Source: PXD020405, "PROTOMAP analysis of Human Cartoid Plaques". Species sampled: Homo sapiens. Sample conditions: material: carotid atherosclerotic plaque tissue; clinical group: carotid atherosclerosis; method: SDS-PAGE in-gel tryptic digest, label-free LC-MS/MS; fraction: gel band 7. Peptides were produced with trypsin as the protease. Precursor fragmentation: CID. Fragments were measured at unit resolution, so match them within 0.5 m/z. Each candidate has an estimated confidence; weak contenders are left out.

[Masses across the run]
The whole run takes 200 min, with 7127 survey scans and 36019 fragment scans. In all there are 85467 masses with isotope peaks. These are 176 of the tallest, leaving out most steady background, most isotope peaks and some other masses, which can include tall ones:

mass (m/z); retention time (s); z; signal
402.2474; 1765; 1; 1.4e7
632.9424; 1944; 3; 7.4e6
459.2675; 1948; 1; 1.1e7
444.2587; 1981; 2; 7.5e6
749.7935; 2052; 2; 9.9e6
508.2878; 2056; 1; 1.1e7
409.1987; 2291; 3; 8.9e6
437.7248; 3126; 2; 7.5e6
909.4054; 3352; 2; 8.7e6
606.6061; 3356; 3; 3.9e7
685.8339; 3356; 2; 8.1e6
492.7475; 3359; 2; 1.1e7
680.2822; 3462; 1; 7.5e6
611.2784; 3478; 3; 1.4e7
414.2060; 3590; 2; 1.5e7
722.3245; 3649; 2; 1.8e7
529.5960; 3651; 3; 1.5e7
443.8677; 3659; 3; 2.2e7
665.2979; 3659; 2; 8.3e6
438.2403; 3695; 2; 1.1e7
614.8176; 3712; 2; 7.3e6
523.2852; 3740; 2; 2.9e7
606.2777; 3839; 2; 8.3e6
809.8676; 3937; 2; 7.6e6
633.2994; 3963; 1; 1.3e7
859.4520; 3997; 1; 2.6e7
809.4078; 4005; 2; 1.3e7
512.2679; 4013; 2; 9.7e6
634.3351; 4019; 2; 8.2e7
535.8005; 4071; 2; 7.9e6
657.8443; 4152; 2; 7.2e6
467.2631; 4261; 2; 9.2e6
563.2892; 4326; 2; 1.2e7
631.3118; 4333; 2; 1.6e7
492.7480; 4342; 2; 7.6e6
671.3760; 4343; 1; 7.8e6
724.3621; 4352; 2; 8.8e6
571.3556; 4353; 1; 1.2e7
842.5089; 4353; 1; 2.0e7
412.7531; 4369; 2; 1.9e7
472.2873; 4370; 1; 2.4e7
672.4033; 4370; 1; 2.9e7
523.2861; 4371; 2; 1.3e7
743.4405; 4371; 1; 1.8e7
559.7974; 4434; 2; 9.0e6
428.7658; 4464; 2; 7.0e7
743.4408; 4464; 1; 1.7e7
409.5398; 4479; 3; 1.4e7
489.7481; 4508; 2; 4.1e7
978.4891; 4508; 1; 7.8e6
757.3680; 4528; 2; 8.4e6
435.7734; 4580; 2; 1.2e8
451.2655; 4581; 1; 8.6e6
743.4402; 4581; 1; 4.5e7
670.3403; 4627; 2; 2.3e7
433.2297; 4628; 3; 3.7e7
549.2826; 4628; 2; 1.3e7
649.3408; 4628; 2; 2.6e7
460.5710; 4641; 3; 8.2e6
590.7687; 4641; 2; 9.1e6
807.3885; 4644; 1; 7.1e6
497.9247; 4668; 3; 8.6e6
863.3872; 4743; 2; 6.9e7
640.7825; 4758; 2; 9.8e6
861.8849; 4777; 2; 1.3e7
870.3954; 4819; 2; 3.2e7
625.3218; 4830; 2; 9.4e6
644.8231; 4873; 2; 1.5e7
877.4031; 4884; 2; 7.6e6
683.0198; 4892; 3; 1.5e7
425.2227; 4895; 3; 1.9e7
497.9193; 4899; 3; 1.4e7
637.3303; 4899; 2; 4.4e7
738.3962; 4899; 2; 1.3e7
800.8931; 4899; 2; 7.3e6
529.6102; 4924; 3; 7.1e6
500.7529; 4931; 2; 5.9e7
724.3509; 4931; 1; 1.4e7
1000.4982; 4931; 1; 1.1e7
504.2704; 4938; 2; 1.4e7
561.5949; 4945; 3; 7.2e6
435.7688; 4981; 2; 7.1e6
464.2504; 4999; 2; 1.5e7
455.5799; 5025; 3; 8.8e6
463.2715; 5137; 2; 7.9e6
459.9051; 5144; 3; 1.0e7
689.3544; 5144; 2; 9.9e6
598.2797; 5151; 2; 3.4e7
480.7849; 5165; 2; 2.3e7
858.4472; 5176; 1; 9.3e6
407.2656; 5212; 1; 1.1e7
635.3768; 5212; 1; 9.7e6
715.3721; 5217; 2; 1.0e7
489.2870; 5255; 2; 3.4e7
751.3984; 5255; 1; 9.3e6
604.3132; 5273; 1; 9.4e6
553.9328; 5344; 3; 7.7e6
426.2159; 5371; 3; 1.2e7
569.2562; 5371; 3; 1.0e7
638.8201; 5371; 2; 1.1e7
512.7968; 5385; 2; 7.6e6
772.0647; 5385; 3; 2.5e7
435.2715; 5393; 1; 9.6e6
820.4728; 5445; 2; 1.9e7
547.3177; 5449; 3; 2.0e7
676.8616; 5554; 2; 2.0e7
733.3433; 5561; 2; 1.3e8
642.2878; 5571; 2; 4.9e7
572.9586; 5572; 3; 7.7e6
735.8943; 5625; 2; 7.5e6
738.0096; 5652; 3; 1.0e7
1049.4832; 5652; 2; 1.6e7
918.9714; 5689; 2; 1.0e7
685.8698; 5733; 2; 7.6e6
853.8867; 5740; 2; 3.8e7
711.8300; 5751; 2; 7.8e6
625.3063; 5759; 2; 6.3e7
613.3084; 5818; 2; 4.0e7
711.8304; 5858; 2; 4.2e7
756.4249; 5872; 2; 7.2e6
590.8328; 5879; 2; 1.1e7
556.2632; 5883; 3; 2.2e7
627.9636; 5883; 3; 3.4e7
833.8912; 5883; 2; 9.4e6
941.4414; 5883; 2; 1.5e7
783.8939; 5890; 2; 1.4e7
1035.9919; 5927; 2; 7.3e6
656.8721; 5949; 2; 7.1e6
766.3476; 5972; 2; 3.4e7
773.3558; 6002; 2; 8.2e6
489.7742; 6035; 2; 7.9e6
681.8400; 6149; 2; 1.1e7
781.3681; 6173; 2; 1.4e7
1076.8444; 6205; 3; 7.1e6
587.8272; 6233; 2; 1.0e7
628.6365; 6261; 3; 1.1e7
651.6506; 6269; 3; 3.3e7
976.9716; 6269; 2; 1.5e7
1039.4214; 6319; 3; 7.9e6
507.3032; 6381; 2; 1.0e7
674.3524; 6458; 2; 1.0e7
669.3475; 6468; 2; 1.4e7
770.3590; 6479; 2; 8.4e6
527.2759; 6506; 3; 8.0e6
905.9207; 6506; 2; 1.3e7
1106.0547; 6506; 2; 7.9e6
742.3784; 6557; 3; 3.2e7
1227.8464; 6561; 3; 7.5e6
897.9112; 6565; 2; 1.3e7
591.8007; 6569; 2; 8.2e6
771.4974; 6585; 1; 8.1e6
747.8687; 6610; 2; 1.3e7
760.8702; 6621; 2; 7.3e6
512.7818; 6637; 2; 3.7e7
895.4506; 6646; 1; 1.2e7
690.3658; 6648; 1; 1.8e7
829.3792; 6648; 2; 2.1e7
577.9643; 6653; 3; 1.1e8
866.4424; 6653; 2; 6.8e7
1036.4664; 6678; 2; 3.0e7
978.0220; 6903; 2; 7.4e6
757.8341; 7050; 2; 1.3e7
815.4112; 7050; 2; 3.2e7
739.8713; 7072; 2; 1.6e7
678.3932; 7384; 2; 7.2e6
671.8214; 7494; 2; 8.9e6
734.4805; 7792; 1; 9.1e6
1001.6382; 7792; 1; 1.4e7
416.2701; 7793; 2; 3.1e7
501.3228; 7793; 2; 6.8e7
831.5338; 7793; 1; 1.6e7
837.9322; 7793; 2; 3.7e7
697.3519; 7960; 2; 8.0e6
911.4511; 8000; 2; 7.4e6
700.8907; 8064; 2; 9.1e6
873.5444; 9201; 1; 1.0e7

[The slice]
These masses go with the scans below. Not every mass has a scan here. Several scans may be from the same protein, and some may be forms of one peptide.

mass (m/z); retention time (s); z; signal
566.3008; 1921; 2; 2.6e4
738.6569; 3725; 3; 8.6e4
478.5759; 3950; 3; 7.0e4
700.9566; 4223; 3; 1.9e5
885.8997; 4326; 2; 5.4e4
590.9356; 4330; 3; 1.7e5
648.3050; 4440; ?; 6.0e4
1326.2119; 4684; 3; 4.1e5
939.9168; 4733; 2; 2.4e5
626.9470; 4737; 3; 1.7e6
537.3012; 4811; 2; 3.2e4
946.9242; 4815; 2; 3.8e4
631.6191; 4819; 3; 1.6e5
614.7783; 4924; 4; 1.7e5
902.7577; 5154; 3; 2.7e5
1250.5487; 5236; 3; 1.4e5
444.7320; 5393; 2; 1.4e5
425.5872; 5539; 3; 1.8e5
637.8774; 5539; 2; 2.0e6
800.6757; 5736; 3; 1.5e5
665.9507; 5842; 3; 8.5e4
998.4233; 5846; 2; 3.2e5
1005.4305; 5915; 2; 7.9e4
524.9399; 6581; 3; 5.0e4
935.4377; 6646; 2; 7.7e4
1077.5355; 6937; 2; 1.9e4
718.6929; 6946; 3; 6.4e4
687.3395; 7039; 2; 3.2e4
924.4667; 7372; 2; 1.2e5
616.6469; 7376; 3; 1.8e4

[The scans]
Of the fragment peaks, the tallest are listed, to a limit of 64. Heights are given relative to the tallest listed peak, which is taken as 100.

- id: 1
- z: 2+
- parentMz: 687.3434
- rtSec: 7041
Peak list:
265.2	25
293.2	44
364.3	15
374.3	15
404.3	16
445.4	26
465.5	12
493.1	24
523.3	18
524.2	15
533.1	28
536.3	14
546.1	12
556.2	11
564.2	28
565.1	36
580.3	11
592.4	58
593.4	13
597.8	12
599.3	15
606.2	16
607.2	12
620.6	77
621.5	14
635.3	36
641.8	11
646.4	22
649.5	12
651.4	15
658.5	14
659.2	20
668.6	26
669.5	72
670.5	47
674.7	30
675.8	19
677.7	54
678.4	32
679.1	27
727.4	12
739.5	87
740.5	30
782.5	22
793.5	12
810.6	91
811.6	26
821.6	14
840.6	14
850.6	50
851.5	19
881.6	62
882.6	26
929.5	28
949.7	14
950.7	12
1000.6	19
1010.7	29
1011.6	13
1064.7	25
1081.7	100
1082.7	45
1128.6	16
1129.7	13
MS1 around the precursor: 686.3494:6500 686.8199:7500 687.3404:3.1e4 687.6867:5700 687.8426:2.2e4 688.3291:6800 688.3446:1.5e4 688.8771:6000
Ions assigned: 1081.7 (y10), 810.6 (y7), 739.5 (y6), 881.6 (y8), 592.4 (y5), 1082.7 (y10 isotope), 293.2 (b2), 635.3 (b6), 678.4 (parent-H2O++), 740.5 (y6 isotope), 1010.7 (y9), 564.2 (b5), 929.5 (b8), 811.6 (y7 isotope), 445.4 (y4), 882.6 (y8 isotope), 265.2 (a2), 493.1 (b4), 782.5 (b7), 1000.6 (b9), 374.3 (y3), 364.3 (b3), 536.3 (a5), 593.4 (y5 isotope), 1011.6 (y9 isotope), 793.5 (y7-NH3)
Shortlist:
- YEAEAAFFANLK (0.99)
From: cGMP-dependent protein kinase 1 (PRKG1, Q13976)

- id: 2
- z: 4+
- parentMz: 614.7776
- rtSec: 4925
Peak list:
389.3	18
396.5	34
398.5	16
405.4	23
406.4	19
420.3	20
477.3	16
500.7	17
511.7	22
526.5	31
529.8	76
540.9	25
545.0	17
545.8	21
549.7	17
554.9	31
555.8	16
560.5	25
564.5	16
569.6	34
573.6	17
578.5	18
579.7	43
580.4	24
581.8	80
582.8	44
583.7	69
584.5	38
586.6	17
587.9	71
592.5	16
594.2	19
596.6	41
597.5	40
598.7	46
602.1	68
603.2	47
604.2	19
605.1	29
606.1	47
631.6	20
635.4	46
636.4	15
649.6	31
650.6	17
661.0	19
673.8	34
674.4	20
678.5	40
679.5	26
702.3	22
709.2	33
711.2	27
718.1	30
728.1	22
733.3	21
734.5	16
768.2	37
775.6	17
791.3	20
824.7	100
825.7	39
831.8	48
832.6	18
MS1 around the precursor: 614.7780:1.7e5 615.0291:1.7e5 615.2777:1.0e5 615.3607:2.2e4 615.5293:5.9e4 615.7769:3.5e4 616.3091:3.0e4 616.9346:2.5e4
Ions assigned: 824.7 (b14++), 635.4 (y6), 768.2 (b13++), 718.1 (y13++), 733.3 (b6), 674.4 (y12++), 477.3 (y4), 636.4 (y6 isotope)
Shortlist:
- DC[Carbamidomethyl]KDVDEC[Carbamidomethyl]SLKPSIC[Propionamide]GTAVC[Carbamidomethyl]K (0.60)
From: Vitamin K-dependent protein S (PROS1, P07225), if the peptide is right

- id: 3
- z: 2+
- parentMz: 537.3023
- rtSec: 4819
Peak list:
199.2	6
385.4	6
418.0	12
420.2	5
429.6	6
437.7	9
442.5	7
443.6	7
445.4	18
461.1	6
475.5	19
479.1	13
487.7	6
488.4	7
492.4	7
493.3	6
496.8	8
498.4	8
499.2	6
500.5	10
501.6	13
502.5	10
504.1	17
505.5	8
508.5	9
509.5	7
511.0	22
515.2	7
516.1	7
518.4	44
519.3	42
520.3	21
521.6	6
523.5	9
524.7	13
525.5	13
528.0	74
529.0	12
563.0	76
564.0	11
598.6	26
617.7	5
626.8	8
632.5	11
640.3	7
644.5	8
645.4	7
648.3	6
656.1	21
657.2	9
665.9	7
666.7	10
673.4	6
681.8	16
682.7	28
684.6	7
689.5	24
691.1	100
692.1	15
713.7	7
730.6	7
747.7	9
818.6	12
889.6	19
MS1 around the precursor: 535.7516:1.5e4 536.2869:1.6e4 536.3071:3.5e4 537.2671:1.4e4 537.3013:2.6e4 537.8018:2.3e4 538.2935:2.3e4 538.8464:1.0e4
Ions assigned: 528.0 (parent-H2O++), 689.5 (y7), 889.6 (y9), 445.4 (y9++), 818.6 (y8), 632.5 (y6), 488.4 (y4), 385.4 (b4)
Shortlist:
- ALAEGGSILSR (0.99)
From: Laminin subunit beta-2 (LAMB2, P55268)

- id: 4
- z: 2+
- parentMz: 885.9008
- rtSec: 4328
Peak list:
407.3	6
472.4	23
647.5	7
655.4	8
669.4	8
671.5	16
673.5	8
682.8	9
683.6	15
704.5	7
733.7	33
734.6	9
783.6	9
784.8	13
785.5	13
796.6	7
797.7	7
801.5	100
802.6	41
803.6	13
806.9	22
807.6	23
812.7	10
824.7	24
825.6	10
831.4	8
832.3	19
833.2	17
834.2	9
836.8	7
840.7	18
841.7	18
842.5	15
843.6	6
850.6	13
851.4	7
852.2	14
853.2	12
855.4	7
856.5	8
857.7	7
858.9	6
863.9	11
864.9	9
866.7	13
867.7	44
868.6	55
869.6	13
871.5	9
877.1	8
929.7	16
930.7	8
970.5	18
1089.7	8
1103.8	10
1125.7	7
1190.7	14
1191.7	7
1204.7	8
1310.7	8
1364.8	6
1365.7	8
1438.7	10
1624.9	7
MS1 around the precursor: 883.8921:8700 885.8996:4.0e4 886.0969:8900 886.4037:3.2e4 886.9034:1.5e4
Ions assigned: 801.5 (y7), 802.6 (y7 isotope), 733.7 (y12++), 806.9 (y13++), 970.5 (b8), 929.7 (y8), 850.6 (y14++), 1438.7 (b12), 1103.8 (y9), 783.6 (y7-H2O), 1204.7 (y10), 877.1 (parent-H2O++), 930.7 (y8 isotope), 1310.7 (b11), 647.5 (y5), 1624.9 (b14), 704.5 (y6), 1364.8 (y11), 407.3 (b4)
Shortlist:
- ASFTC[Carbamidomethyl]TC[Propionamide]KPGWQGEK (0.90)
From: Vitamin K-dependent protein S (PROS1, P07225)

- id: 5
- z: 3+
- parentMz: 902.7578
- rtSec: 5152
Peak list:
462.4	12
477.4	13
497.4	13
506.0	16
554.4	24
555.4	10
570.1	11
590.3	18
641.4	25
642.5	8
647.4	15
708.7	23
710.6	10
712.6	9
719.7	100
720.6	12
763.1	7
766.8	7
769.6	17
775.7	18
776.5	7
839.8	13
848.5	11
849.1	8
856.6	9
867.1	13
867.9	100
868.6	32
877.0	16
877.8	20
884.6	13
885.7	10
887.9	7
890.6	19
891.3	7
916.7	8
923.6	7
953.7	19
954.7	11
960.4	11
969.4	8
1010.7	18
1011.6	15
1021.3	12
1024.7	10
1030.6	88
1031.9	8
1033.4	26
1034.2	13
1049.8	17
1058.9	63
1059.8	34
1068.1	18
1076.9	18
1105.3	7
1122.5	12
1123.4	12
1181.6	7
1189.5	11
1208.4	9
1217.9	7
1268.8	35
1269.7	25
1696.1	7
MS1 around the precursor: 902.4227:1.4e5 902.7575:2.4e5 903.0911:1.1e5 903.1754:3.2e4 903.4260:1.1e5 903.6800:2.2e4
Ions assigned: 867.9 (y19-H2O++), 1033.4 (y22++), 641.4 (b7), 554.4 (b6), 1076.9 (y23++), 1068.1 (y23-H2O++), 877.0 (y19++), 497.4 (b5), 1189.5 (b26++), 848.5 (y18++), 555.4 (b6 isotope), 969.4 (y21++), 642.5 (b7 isotope), 1105.3 (y24++), 1181.6 (y26-H2O++)
Shortlist:
- [Gln->pyro-Glu]-QQSLGGSESPGPAPC[Carbamidomethyl]SPGLSASPASSPGR (0.85)
From: FHF complex subunit HOOK-interacting protein 1B (FHIP1B, Q8N612)

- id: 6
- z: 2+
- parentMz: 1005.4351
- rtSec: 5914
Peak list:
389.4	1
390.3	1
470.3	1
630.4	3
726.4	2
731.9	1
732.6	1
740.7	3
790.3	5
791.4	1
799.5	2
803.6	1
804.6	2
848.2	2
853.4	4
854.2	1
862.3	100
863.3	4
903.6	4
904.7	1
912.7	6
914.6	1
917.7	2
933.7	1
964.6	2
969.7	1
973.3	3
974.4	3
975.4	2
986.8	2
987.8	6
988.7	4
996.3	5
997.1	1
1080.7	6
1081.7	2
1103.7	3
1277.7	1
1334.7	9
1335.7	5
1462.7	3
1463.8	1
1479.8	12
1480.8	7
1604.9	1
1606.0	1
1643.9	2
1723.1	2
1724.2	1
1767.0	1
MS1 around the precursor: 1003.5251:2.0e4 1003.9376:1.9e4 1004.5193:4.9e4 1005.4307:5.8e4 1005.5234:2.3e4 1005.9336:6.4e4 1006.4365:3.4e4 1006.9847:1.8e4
Ions assigned: 862.3 (y14++), 1334.7 (y11), 912.7 (y15++), 790.3 (y6), 1335.7 (y11 isotope), 903.6 (y7), 630.4 (y5), 1462.7 (y12), 1103.7 (y9), 904.7 (y7 isotope), 791.4 (y6 isotope), 1463.8 (y12 isotope)
Shortlist:
- WTPYQGC[Propionamide]EALC[Carbamidomethyl]C[Carbamidomethyl]PEPK (0.90)
From: C4b-binding protein alpha chain (C4BPA, P04003)

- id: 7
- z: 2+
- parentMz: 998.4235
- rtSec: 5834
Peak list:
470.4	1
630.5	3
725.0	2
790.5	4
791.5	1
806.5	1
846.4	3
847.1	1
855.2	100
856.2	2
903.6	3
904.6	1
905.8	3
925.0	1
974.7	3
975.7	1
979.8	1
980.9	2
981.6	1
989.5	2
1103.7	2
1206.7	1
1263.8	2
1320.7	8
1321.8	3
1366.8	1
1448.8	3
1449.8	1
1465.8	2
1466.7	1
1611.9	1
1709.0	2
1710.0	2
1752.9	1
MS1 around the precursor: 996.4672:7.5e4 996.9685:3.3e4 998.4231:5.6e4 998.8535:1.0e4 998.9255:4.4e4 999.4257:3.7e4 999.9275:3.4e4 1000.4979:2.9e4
Relative to scan 6, the neutral mass is about 14.02 Da lighter. Shared peaks include that scan's y5, y6 and y7. Shifted by that mass, divided by the ion's charge: that scan's y11 to 1320.7, y12 to 1448.8, y14++ to 855.2, y15++ to 905.8.
Ions assigned: 855.2 (y14++), 1320.7 (y11), 790.5 (y6), 1321.8 (y11 isotope), 903.6 (y7), 905.8 (y15++), 974.7 (y8), 630.5 (y5), 1448.8 (y12), 989.5 (parent-H2O++), 1709.0 (y14), 1710.0 (y14 isotope), 975.7 (y8 isotope), 904.6 (y7 isotope), 1449.8 (y12 isotope), 1752.9 (b14), 791.5 (y6 isotope), 1366.8 (b11), 1206.7 (b10)
Shortlist:
- WTPYQGC[Carbamidomethyl]EALC[Carbamidomethyl]C[Carbamidomethyl]PEPK (0.99)
From: C4b-binding protein alpha chain (C4BPA, P04003)

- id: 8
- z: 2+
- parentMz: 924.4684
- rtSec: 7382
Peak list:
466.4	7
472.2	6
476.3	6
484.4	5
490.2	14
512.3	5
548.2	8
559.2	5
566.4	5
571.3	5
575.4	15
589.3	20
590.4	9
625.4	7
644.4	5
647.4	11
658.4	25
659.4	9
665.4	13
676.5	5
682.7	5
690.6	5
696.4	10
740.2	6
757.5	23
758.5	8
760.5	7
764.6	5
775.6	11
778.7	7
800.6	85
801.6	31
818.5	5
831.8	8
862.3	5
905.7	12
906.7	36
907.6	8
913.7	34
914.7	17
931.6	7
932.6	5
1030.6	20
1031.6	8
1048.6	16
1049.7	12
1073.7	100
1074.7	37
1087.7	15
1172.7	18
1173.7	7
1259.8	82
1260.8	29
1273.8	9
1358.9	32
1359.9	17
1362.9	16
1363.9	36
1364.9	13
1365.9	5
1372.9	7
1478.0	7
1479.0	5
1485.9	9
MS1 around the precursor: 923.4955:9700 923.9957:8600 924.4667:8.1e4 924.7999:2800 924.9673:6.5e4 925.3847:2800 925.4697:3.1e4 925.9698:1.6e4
Ions assigned: 1073.7 (y9), 800.6 (y7), 1259.8 (y11), 1074.7 (y9 isotope), 913.7 (y8), 1358.9 (y12), 801.6 (y7 isotope), 1260.8 (y11 isotope), 658.4 (b6-H2O), 757.5 (b7-H2O), 589.3 (b5), 1030.6 (b9-H2O), 1172.7 (y10), 1359.9 (y12 isotope), 914.7 (y8 isotope), 1048.6 (b9), 490.2 (b4), 1049.7 (b9 isotope), 775.6 (b7), 590.4 (y5), 659.4 (b6-H2O isotope), 1485.9 (b13), 1173.7 (y10 isotope), 1372.9 (b12), 476.3 (y4), 472.2 (b4-H2O), 571.3 (b5-H2O), 676.5 (b6)
Shortlist:
- SC[Carbamidomethyl]E[Methyl]VVSVC[Carbamidomethyl]LPLNLDTK (0.85)
From: Vitamin K-dependent protein S (PROS1, P07225)

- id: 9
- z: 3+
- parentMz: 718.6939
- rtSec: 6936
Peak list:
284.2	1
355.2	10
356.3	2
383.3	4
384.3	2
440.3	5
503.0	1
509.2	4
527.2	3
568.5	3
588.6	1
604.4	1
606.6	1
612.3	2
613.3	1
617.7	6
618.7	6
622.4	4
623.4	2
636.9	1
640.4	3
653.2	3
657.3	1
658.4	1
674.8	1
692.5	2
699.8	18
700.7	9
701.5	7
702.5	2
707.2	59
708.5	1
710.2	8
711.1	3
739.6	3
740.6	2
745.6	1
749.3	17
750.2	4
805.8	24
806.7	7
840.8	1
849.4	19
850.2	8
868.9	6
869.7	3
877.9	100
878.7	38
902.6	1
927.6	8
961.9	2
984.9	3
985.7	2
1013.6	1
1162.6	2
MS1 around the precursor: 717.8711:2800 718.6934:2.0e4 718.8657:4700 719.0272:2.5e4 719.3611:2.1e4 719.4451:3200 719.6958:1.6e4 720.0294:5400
Ions assigned: 877.9 (y16++), 805.8 (y14++), 849.4 (y15++), 699.8 (y12++), 749.3 (y13++), 618.7 (y17+++), 617.7 (y11++), 440.3 (b5-H2O), 383.3 (b4-H2O), 568.5 (y10++), 527.2 (b6-H2O), 984.9 (y18++)
Shortlist:
- EGDVGSLVYVMEDGKVEVTK (0.90)
From: cGMP-dependent protein kinase 1 (PRKG1, Q13976)

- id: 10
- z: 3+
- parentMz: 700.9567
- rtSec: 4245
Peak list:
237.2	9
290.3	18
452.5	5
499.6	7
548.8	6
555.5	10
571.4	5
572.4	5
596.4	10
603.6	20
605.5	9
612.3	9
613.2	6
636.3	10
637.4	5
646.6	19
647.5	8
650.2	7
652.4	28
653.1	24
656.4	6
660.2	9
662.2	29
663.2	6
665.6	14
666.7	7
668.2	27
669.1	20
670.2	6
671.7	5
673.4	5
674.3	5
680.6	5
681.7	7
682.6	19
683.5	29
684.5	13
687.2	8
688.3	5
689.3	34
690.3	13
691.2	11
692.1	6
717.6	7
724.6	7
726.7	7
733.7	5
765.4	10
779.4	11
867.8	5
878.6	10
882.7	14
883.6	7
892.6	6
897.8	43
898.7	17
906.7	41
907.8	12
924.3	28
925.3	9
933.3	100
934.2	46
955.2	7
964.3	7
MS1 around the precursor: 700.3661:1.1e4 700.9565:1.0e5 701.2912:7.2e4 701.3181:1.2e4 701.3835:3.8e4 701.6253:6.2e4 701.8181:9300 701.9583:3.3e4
Ions assigned: nothing assigned
Shortlist: none found

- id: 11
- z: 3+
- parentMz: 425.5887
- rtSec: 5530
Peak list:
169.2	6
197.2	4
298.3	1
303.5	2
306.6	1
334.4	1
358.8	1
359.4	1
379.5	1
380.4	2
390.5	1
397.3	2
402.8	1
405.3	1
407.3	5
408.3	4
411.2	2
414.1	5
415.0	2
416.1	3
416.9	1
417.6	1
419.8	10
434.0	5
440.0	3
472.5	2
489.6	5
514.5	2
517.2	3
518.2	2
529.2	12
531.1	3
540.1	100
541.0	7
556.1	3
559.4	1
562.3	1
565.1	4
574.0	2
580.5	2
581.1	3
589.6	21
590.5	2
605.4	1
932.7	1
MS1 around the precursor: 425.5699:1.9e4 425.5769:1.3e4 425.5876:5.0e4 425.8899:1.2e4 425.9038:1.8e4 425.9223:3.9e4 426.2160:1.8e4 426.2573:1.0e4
Ions assigned: 540.1 (y9++), 589.6 (y10++), 419.8 (parent-H2O+++), 169.2 (a2), 407.3 (b7++), 489.6 (y8++), 197.2 (b2), 565.1 (b10++), 440.0 (y7++), 580.5 (y10-H2O++)
Shortlist:
- PVTVYRPTLTK (0.99)
From: Isoform 3 of Periostin (POSTN, Q15063-3)

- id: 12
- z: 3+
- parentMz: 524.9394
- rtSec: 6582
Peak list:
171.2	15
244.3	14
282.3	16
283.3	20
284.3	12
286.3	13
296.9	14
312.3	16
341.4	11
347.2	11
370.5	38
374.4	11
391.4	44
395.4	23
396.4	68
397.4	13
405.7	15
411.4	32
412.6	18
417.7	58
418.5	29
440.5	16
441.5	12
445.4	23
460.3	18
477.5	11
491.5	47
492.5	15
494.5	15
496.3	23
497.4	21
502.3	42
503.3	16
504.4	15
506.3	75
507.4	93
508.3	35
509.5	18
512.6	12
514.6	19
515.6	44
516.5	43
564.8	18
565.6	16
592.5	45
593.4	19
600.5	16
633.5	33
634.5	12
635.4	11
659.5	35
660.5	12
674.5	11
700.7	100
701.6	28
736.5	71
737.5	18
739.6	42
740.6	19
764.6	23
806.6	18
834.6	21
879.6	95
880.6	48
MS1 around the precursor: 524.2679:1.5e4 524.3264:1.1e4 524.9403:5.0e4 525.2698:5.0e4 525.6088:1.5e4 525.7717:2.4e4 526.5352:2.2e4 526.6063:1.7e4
Compared with scan 1, this peptide measures about 199.12 Da heavier. Shared peaks include scan 1's y3, y4, y5 and y6. Moved by the same mass: that scan's b6 to 834.6 (b8 here).
Ions assigned: 506.3 (y9++), 417.7 (b8++), 491.5 (b9++), 592.5 (y5), 739.6 (y6), 370.5 (y6++), 445.4 (y4), 834.6 (b8), 740.6 (y6 isotope), 593.4 (y5 isotope), 564.8 (b10++), 600.5 (b11++), 282.3 (b5++), 296.9 (y5++), 374.4 (y3)
Shortlist:
- AKYEAEAAFFANLK (0.99)
From: cGMP-dependent protein kinase 1 (PRKG1, Q13976)

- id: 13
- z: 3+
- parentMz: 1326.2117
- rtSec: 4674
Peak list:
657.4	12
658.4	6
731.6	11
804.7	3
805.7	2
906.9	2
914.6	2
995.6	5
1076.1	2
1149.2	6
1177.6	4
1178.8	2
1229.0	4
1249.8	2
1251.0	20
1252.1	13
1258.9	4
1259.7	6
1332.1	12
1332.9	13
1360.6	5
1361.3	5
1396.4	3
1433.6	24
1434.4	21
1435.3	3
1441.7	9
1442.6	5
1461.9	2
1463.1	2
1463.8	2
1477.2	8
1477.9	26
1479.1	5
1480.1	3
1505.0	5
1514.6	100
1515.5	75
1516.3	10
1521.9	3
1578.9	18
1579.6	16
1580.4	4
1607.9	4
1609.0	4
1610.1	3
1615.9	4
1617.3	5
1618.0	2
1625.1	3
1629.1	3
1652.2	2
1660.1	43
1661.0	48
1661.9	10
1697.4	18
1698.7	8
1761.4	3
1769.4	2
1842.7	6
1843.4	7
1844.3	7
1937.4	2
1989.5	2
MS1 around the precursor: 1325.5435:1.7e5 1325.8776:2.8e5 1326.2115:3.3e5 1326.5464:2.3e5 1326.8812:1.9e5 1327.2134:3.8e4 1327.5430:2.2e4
Ions assigned: 731.6 (y15++), 1441.7 (y28++), 1937.4 (y37++)
Shortlist:
- CECHGHTHSCHFDM[Oxidation]AVYLASGNVSGGVCDGCQHNTAGR (0.45)
From: Laminin subunit beta-2 (LAMB2, P55268), if the peptide is right

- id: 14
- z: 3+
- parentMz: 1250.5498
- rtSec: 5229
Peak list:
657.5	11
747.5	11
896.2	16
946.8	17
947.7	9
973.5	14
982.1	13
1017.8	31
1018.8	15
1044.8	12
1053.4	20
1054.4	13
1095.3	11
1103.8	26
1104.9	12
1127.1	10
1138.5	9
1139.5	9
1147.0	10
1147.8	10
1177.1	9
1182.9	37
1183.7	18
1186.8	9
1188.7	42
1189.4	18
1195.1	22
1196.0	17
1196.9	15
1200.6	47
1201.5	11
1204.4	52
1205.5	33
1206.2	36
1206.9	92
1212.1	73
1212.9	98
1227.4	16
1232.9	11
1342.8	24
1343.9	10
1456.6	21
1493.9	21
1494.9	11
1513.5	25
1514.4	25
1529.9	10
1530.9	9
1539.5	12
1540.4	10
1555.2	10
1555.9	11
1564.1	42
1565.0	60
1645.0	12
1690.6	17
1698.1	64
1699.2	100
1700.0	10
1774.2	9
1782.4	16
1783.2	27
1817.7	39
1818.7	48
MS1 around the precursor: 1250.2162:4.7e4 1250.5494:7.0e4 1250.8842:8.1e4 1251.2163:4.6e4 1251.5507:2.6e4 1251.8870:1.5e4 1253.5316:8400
Ions assigned: 1698.1 (b34++), 1204.4 (b24++), 1818.7 (y37++), 1564.1 (b31++), 1817.7 (b37++), 1017.8 (b20++), 1783.2 (y36++), 1513.5 (b30++), 1342.8 (y14), 1456.6 (y15), 1053.4 (b21++ or y11-H2O), 1782.4 (b36++), 1227.4 (y13-H2O), 973.5 (b19-H2O++), 1539.5 (y31++), 1147.8 (b23++), 1555.2 (b31-H2O++), 1343.9 (y14 isotope), 1138.5 (b23-H2O++)
Shortlist:
- NAGN[Deamidated]AEDPHTETQQPEATAAATSNPSSMTDTPGNPAAP (0.45)
- NAGNAEDPHTETQ[Deamidated]QPEATAAATSNPSSMTDTPGNPAAP (0.15)
- NAGNAEDPHTETQQ[Deamidated]PEATAAATSNPSSMTDTPGNPAAP (0.15)
Too few site-determining ions to place the modification firmly.
From: BAG family molecular chaperone regulator 3 (BAG3, O95817), if the peptide is right

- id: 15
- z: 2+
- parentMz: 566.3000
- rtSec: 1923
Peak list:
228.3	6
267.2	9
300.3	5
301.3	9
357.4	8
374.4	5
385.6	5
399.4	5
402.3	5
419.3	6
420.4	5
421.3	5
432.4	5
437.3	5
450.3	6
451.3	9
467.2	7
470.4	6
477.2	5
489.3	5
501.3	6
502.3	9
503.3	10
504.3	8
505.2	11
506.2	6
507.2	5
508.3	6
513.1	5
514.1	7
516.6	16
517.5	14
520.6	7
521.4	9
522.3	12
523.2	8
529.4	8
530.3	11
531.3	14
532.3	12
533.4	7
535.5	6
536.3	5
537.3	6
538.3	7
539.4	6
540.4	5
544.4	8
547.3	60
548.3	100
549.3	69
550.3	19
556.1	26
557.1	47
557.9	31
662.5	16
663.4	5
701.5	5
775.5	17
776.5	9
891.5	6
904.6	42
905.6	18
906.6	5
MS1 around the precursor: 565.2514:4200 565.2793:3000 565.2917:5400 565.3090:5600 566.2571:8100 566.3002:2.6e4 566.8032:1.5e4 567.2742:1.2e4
Ions assigned: 557.1 (parent-H2O++), 904.6 (y7), 905.6 (y7 isotope), 775.5 (y6), 662.5 (y5), 502.3 (y4), 776.5 (y6 isotope), 470.4 (b4), 374.4 (y3), 663.4 (y5 isotope)
Shortlist:
- VKELC[Carbamidomethyl]QQAR (0.99)
From: Extracellular sulfatase Sulf-1 (SULF1, Q8IWU6)

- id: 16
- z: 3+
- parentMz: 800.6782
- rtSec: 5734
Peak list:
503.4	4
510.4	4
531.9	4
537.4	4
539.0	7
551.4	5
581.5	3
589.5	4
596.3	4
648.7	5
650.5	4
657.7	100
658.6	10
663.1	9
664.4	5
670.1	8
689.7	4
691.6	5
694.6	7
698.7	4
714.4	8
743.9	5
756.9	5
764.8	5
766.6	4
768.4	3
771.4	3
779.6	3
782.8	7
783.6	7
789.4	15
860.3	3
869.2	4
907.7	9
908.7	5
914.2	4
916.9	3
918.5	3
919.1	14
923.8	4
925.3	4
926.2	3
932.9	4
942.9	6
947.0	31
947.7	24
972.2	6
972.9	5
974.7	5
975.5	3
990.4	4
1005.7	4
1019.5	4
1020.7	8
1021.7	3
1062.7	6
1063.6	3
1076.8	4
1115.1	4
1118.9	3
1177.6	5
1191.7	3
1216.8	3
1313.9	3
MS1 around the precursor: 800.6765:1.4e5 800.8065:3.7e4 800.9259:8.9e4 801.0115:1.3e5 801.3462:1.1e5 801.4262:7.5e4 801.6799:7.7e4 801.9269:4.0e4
Ions assigned: 1177.6 (y10), 551.4 (b5), 860.3 (b8)
Shortlist:
- ATFGC[Propionamide]HDGYSLDGPEEIEC[Carbamidomethyl]TK (0.35)
From: Beta-2-glycoprotein 1 (APOH, P02749), if the peptide is right

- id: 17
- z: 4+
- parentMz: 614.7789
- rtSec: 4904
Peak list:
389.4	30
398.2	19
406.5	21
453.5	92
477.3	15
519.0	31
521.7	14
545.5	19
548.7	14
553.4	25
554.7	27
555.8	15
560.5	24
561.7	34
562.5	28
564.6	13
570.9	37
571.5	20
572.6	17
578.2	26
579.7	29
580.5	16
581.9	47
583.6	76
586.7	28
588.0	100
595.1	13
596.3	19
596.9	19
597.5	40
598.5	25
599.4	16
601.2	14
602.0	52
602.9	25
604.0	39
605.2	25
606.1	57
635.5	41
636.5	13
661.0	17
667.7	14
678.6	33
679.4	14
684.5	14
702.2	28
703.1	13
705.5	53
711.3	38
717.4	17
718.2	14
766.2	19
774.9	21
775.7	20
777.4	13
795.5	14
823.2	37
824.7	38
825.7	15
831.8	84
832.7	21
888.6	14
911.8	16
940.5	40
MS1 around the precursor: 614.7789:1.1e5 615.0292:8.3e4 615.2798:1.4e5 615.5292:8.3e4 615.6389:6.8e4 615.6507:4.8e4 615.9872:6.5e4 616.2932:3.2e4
Ions assigned: nothing assigned
Shortlist: unidentified

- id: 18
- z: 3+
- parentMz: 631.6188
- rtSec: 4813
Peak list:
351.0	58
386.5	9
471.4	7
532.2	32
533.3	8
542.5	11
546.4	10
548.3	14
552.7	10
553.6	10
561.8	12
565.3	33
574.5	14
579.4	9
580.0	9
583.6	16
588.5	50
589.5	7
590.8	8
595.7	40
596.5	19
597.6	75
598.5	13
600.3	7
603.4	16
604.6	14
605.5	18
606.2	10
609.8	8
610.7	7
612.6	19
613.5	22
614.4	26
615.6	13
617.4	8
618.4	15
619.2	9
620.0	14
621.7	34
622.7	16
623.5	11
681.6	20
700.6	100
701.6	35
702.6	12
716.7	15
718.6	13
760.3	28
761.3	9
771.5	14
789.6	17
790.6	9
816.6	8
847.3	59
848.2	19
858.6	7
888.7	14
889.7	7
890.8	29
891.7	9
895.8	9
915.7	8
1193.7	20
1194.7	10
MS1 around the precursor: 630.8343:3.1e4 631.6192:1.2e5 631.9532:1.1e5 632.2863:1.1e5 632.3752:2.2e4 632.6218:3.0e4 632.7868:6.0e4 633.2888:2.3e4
Ions assigned: 700.6 (y6), 597.6 (b10++), 847.3 (y14++), 351.0 (y6++), 701.6 (y6 isotope), 565.3 (y14+++), 532.2 (y4), 890.8 (y15++), 760.3 (y13++), 1193.7 (b10), 681.6 (b12++), 603.4 (y5), 716.7 (y12++), 771.5 (y7), 561.8 (b9++), 1194.7 (b10 isotope), 386.5 (y7++), 533.3 (y4 isotope), 858.6 (y8)
Shortlist:
- LSC[Propionamide]SYSHWSAPAPQC[Carbamidomethyl]K (0.85)
From: C4b-binding protein alpha chain (C4BPA, P04003)

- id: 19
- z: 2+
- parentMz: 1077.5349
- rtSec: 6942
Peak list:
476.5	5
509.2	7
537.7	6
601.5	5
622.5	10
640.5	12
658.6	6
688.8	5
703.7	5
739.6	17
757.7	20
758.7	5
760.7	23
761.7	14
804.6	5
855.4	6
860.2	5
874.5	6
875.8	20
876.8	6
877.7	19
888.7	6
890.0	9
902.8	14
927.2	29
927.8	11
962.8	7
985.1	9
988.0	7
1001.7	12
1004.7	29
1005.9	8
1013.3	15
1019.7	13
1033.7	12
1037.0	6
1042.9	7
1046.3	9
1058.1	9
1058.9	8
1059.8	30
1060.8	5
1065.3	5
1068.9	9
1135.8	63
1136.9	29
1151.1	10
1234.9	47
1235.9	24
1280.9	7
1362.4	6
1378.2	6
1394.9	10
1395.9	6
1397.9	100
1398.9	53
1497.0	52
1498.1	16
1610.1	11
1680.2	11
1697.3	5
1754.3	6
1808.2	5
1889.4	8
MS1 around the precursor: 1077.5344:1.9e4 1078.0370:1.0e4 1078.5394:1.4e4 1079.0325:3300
Ions assigned: 1397.9 (y12), 1135.8 (y10), 1398.9 (y12 isotope), 1497.0 (y13), 1234.9 (y11), 1004.7 (y9), 1136.9 (y10 isotope), 927.2 (y17++), 1235.9 (y11 isotope), 760.7 (y7), 875.8 (y8), 757.7 (b8), 877.7 (y16++), 739.6 (b8-H2O), 1498.1 (y13 isotope), 1013.3 (y19++), 761.7 (y7 isotope), 902.8 (b9-H2O), 1019.7 (b10), 640.5 (b7-H2O), 1001.7 (b10-H2O), 1610.1 (y14), 1394.9 (b13), 1068.9 (parent-H2O++), 1005.9 (y9 isotope), 1395.9 (b13 isotope), 876.8 (y8 isotope), 658.6 (b7), 758.7 (b8 isotope), 1808.2 (b17), 703.7 (y6), 476.5 (y4)
Shortlist:
- EGDVGSLVYVMEDGKVEVTK (0.99)
From: cGMP-dependent protein kinase 1 (PRKG1, Q13976)

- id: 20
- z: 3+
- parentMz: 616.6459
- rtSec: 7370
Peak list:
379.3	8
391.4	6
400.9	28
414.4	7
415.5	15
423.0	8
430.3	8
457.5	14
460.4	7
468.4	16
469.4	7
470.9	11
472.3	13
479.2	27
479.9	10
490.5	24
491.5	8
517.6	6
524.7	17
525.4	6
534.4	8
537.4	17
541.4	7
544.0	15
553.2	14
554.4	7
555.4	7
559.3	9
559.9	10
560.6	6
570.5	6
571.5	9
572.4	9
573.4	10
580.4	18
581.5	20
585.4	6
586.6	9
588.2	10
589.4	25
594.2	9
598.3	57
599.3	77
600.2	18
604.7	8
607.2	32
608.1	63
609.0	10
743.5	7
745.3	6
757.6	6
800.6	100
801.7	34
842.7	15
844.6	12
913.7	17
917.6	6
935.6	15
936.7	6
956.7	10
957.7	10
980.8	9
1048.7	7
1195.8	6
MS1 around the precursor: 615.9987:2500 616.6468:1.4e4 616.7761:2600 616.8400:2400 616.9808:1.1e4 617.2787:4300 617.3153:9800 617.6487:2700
Ions assigned: 800.6 (y7), 801.7 (y7 isotope), 400.9 (y7++), 589.4 (b5), 913.7 (y8), 537.4 (y9++), 468.4 (b8++), 935.6 (b8), 842.7 (b15-H2O++), 457.5 (y8++), 472.3 (b4-H2O), 573.4 (b10++ or y5-NH3), 571.5 (b5-H2O), 1048.7 (b9), 743.5 (b13++), 757.6 (b7-H2O), 936.7 (b8 isotope), 391.4 (b3), 917.6 (b8-H2O)
Shortlist:
- SC[Carbamidomethyl]E[Methyl]VVSVC[Carbamidomethyl]LPLNLDTK (0.40)
From: Vitamin K-dependent protein S (PROS1, P07225), if the peptide is right

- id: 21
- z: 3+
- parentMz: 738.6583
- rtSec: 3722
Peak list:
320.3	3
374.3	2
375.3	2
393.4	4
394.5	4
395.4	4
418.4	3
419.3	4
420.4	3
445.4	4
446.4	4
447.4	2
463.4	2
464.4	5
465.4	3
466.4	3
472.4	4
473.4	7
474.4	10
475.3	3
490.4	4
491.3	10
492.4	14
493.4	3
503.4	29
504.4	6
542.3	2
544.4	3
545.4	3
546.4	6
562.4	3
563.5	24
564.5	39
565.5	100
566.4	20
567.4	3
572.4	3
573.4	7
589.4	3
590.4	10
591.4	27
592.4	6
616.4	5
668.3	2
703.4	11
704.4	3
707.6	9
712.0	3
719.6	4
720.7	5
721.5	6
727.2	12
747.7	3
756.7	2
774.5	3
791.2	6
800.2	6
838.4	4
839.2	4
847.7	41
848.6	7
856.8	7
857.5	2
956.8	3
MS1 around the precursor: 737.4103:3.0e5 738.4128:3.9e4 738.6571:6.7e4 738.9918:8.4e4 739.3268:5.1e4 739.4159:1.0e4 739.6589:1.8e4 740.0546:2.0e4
Ions assigned: nothing assigned
Shortlist: unassigned

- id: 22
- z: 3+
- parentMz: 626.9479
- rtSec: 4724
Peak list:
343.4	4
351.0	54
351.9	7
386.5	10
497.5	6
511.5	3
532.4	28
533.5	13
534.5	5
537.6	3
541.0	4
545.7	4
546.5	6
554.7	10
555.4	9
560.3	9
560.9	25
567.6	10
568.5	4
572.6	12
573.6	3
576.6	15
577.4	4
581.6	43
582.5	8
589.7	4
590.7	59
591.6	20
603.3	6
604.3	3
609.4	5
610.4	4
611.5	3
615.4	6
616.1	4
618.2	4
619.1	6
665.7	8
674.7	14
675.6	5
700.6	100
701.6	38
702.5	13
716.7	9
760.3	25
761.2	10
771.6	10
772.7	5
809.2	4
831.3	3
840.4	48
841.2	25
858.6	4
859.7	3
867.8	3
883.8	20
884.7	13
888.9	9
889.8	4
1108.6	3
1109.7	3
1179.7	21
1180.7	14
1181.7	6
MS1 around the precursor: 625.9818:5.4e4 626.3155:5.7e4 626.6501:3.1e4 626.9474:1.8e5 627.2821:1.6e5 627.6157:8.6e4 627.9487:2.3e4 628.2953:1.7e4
Against scan 18, the neutral mass is about 14.01 Da lighter. Recurring here: that scan's y5, y6, y6++, y7, y7++, y8, y12++ and y13++. Shifted by that mass, divided by the ion's charge: that scan's b10 to 1179.7, b10++ to 590.7, b12++ to 674.7, y15++ to 883.8.
Ions assigned: 700.6 (y6), 590.7 (b10++), 351.0 (y6++), 581.6 (b10-H2O++), 701.6 (y6 isotope), 532.4 (y4), 760.3 (y13++), 1179.7 (b10), 883.8 (y15++), 674.7 (b12++), 1180.7 (b10 isotope), 533.5 (y4 isotope), 386.5 (y7++), 771.6 (y7), 716.7 (y12++), 603.3 (y5), 772.7 (y7 isotope), 858.6 (y8), 343.4 (b3-H2O), 511.5 (b8++), 604.3 (y5 isotope), 1108.6 (b9)
Shortlist:
- LSC[Carbamidomethyl]SYSHWSAPAPQC[Carbamidomethyl]K (0.99)
From: C4b-binding protein alpha chain (C4BPA, P04003)

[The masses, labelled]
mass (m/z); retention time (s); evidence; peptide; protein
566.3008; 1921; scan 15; VKELC[Carbamidomethyl]QQAR; SULF1
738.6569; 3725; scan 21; unlabelled; -
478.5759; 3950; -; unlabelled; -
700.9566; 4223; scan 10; unlabelled; -
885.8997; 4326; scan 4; ASFTC[Carbamidomethyl]TC[Propionamide]KPGWQGEK; PROS1
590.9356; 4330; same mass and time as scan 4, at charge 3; ASFTC[Carbamidomethyl]TC[Propionamide]KPGWQGEK; PROS1
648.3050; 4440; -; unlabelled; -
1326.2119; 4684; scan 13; CECHGHTHSCHFDM[Oxidation]AVYLASGNVSGGVCDGCQHNTAGR (only a guess); LAMB2, if the peptide is right
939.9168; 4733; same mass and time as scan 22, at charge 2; LSC[Carbamidomethyl]SYSHWSAPAPQC[Carbamidomethyl]K; C4BPA
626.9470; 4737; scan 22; LSC[Carbamidomethyl]SYSHWSAPAPQC[Carbamidomethyl]K; C4BPA
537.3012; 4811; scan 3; ALAEGGSILSR; LAMB2
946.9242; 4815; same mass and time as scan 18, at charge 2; LSC[Propionamide]SYSHWSAPAPQC[Carbamidomethyl]K; C4BPA
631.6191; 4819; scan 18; LSC[Propionamide]SYSHWSAPAPQC[Carbamidomethyl]K; C4BPA
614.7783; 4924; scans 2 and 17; DC[Carbamidomethyl]KDVDEC[Carbamidomethyl]SLKPSIC[Propionamide]GTAVC[Carbamidomethyl]K (uncertain); PROS1, if the peptide is right
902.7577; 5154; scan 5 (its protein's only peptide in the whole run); [Gln->pyro-Glu]-QQSLGGSESPGPAPC[Carbamidomethyl]SPGLSASPASSPGR; FHIP1B (rests on one peptide)
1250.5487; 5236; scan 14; NAGN[Deamidated]AEDPHTETQQPEATAAATSNPSSMTDTPGNPAAP (only a guess); BAG3, if the peptide is right
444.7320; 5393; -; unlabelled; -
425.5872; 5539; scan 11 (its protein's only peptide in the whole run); PVTVYRPTLTK; POSTN (rests on one peptide)
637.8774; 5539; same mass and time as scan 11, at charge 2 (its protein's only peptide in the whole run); PVTVYRPTLTK; POSTN (rests on one peptide)
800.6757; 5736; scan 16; ATFGC[Propionamide]HDGYSLDGPEEIEC[Carbamidomethyl]TK (only a guess); APOH, if the peptide is right
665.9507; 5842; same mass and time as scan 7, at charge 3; WTPYQGC[Carbamidomethyl]EALC[Carbamidomethyl]C[Carbamidomethyl]PEPK; C4BPA
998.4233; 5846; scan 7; WTPYQGC[Carbamidomethyl]EALC[Carbamidomethyl]C[Carbamidomethyl]PEPK; C4BPA
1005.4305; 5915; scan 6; WTPYQGC[Propionamide]EALC[Carbamidomethyl]C[Carbamidomethyl]PEPK; C4BPA
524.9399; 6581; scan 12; AKYEAEAAFFANLK; PRKG1
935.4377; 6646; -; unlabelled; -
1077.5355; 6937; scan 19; EGDVGSLVYVMEDGKVEVTK; PRKG1
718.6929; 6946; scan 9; EGDVGSLVYVMEDGKVEVTK; PRKG1
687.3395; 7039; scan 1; YEAEAAFFANLK; PRKG1
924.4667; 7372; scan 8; SC[Carbamidomethyl]E[Methyl]VVSVC[Carbamidomethyl]LPLNLDTK; PROS1
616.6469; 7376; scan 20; SC[Carbamidomethyl]E[Methyl]VVSVC[Carbamidomethyl]LPLNLDTK (only a guess); PROS1, if the peptide is right

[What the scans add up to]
- Scans 1, 9, 12 and 19: 3 peptides of cGMP-dependent protein kinase 1 (PRKG1, Q13976). These scans cover residues 133-152 and 343-356 of its 671 residues.
- Scans 4 and 8: 2 peptides of Vitamin K-dependent protein S (PROS1, P07225). These scans cover residues 139-153 and 281-296 of its 676 residues. Scans 2 and 20 may belong here too.
- Scans 6, 7, 18 and 22: 2 peptides of C4b-binding protein alpha chain (C4BPA, P04003). These scans cover residues 354-369 and 466-481 of its 597 residues.